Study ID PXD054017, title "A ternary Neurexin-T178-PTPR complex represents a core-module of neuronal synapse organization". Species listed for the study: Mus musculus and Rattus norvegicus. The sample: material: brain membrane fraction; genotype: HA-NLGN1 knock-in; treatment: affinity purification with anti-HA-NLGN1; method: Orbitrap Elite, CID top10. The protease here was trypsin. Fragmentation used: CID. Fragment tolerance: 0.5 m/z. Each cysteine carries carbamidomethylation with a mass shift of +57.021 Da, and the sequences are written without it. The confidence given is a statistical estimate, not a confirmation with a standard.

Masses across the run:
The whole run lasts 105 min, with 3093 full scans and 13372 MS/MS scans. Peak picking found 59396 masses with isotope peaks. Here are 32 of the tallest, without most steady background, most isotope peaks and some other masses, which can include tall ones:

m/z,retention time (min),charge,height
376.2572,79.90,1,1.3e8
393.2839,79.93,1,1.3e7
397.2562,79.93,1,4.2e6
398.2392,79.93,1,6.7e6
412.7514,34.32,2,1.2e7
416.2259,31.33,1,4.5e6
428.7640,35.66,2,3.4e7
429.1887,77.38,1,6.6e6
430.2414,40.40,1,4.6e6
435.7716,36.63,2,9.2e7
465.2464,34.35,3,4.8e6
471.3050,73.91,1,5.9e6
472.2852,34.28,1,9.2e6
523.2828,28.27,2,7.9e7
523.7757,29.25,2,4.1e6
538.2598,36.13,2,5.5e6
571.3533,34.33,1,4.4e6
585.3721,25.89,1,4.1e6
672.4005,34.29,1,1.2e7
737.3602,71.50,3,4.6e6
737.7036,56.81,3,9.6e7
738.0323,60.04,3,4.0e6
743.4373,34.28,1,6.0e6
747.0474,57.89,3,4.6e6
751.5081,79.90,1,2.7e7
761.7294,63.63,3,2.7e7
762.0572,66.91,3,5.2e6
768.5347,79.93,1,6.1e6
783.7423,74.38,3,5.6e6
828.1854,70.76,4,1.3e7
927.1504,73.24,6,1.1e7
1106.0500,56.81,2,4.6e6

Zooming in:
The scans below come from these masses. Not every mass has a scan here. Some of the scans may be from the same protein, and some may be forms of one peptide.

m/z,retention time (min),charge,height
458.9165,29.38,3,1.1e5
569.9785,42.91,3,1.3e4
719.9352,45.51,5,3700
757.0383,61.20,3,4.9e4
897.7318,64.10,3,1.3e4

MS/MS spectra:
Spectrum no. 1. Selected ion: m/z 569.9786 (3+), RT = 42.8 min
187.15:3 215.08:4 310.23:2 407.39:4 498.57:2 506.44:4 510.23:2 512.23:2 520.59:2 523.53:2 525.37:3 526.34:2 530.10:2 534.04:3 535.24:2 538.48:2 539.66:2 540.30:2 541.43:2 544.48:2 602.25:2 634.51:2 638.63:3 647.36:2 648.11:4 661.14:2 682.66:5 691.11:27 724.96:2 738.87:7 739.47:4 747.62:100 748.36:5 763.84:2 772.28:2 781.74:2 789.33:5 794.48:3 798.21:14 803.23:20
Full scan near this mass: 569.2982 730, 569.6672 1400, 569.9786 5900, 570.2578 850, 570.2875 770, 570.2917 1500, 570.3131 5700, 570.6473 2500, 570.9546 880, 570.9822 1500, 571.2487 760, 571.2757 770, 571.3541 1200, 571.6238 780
Leading candidate: LTISKDTSNNQVFLK
Confidence: 99%
Close rivals: none in contention
From: Fab4201 heavy chain (A0A0M3KL48, Mus musculus)
Fragment annotation:
y13(2+) 747.62
y12(2+) 691.11
y14(2+) 798.21
y6 748.36
y4 506.44
b2 215.08
y3 407.39
b5-H2O 525.37
a2 187.15
y11(2+) 647.36

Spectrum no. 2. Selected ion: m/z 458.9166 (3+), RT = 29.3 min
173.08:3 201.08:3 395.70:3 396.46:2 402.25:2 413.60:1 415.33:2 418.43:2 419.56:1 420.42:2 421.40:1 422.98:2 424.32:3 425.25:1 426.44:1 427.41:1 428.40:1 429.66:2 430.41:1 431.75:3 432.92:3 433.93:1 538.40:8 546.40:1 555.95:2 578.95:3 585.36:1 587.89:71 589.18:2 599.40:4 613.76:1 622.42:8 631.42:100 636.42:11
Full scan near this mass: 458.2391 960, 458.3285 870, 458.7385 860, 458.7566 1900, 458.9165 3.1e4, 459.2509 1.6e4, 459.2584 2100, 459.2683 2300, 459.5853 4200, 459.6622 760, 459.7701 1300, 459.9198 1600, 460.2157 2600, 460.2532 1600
Leading candidate: ISVREPM[Oxidation]QTGIK
Confidence: 90%
Close rivals: none in contention
From: ATP synthase F(1) complex subunit alpha, mitochondrial (Atp5f1a, Q03265, Mus musculus)
Fragment annotation:
y11(2+) 631.42
y10(2+) 587.89
y9(2+) 538.40
y11-H2O(2+) 622.42
y10-H2O(2+) 578.95
y7(2+) 395.70
b2 201.08
a2 173.08

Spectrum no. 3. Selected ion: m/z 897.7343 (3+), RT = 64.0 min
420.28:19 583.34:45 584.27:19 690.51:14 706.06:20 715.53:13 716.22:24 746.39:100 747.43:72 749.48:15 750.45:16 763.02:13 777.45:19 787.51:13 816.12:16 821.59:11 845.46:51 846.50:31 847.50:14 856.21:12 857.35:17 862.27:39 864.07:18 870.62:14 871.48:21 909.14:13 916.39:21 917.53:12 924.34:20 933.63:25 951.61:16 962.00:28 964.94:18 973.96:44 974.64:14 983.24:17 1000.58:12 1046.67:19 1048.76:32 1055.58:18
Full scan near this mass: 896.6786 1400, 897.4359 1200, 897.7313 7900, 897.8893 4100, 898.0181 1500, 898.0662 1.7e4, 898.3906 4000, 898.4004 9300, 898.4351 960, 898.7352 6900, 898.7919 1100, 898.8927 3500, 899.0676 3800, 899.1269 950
Leading candidate: SSSTAYMQLSSLTSEDSAVYYCAR[Methyl]
Confidence: 40%
Close rivals: none in contention
From: Immunoglobulin heavy variable 1-55 (Ighv1-55, A0A075B5W6, Mus musculus), if the peptide is right
Fragment annotation:
y5 746.39
y6 845.46
y4 583.34
y15(2+) 862.27
y6 13C 846.50
y7 916.39
y3 420.28
y4 13C 584.27
b15(2+) 787.51
y7 13C 917.53

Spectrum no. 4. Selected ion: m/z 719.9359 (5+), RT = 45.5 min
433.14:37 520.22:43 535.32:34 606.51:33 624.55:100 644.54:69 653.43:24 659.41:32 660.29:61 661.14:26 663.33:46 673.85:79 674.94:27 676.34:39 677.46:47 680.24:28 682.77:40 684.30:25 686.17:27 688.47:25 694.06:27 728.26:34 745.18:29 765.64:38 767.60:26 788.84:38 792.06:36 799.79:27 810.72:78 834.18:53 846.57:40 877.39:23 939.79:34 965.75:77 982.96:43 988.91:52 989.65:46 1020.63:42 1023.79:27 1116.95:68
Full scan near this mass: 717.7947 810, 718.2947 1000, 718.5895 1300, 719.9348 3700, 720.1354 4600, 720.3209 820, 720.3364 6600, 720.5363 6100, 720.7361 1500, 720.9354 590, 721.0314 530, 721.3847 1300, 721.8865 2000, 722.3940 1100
Leading candidate: TLLEGEESRM[Oxidation]SGECAPNVSVSVSTSHTTISGGGSR
Confidence: 60%
Close rivals: none in contention
From: Keratin, type II cytoskeletal 1 (KRT1, P04264, Homo sapiens) (or a close relative), a common contaminant, if the peptide is right
Fragment annotation:
y17(2+) 810.72
y20(2+) 965.75
b15(2+) 834.18
b18(2+) 988.91
y6 520.22
y5 433.14
b17(2+) 939.79

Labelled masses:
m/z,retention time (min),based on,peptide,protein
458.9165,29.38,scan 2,ISVREPM[Oxidation]QTGIK,Atp5f1a
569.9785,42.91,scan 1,LTISKDTSNNQVFLK,Fab4201 heavy chain (A0A0M3KL48)
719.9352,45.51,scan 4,TLLEGEESRM[Oxidation]SGECAPNVSVSVSTSHTTISGGGSR (uncertain),"KRT1 of Homo sapiens (or a close relative), a contaminant, if the peptide is right"
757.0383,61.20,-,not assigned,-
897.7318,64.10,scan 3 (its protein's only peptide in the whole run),SSSTAYMQLSSLTSEDSAVYYCAR[Methyl] (only a guess),"Ighv1-55, if the peptide is right (rests on one peptide)"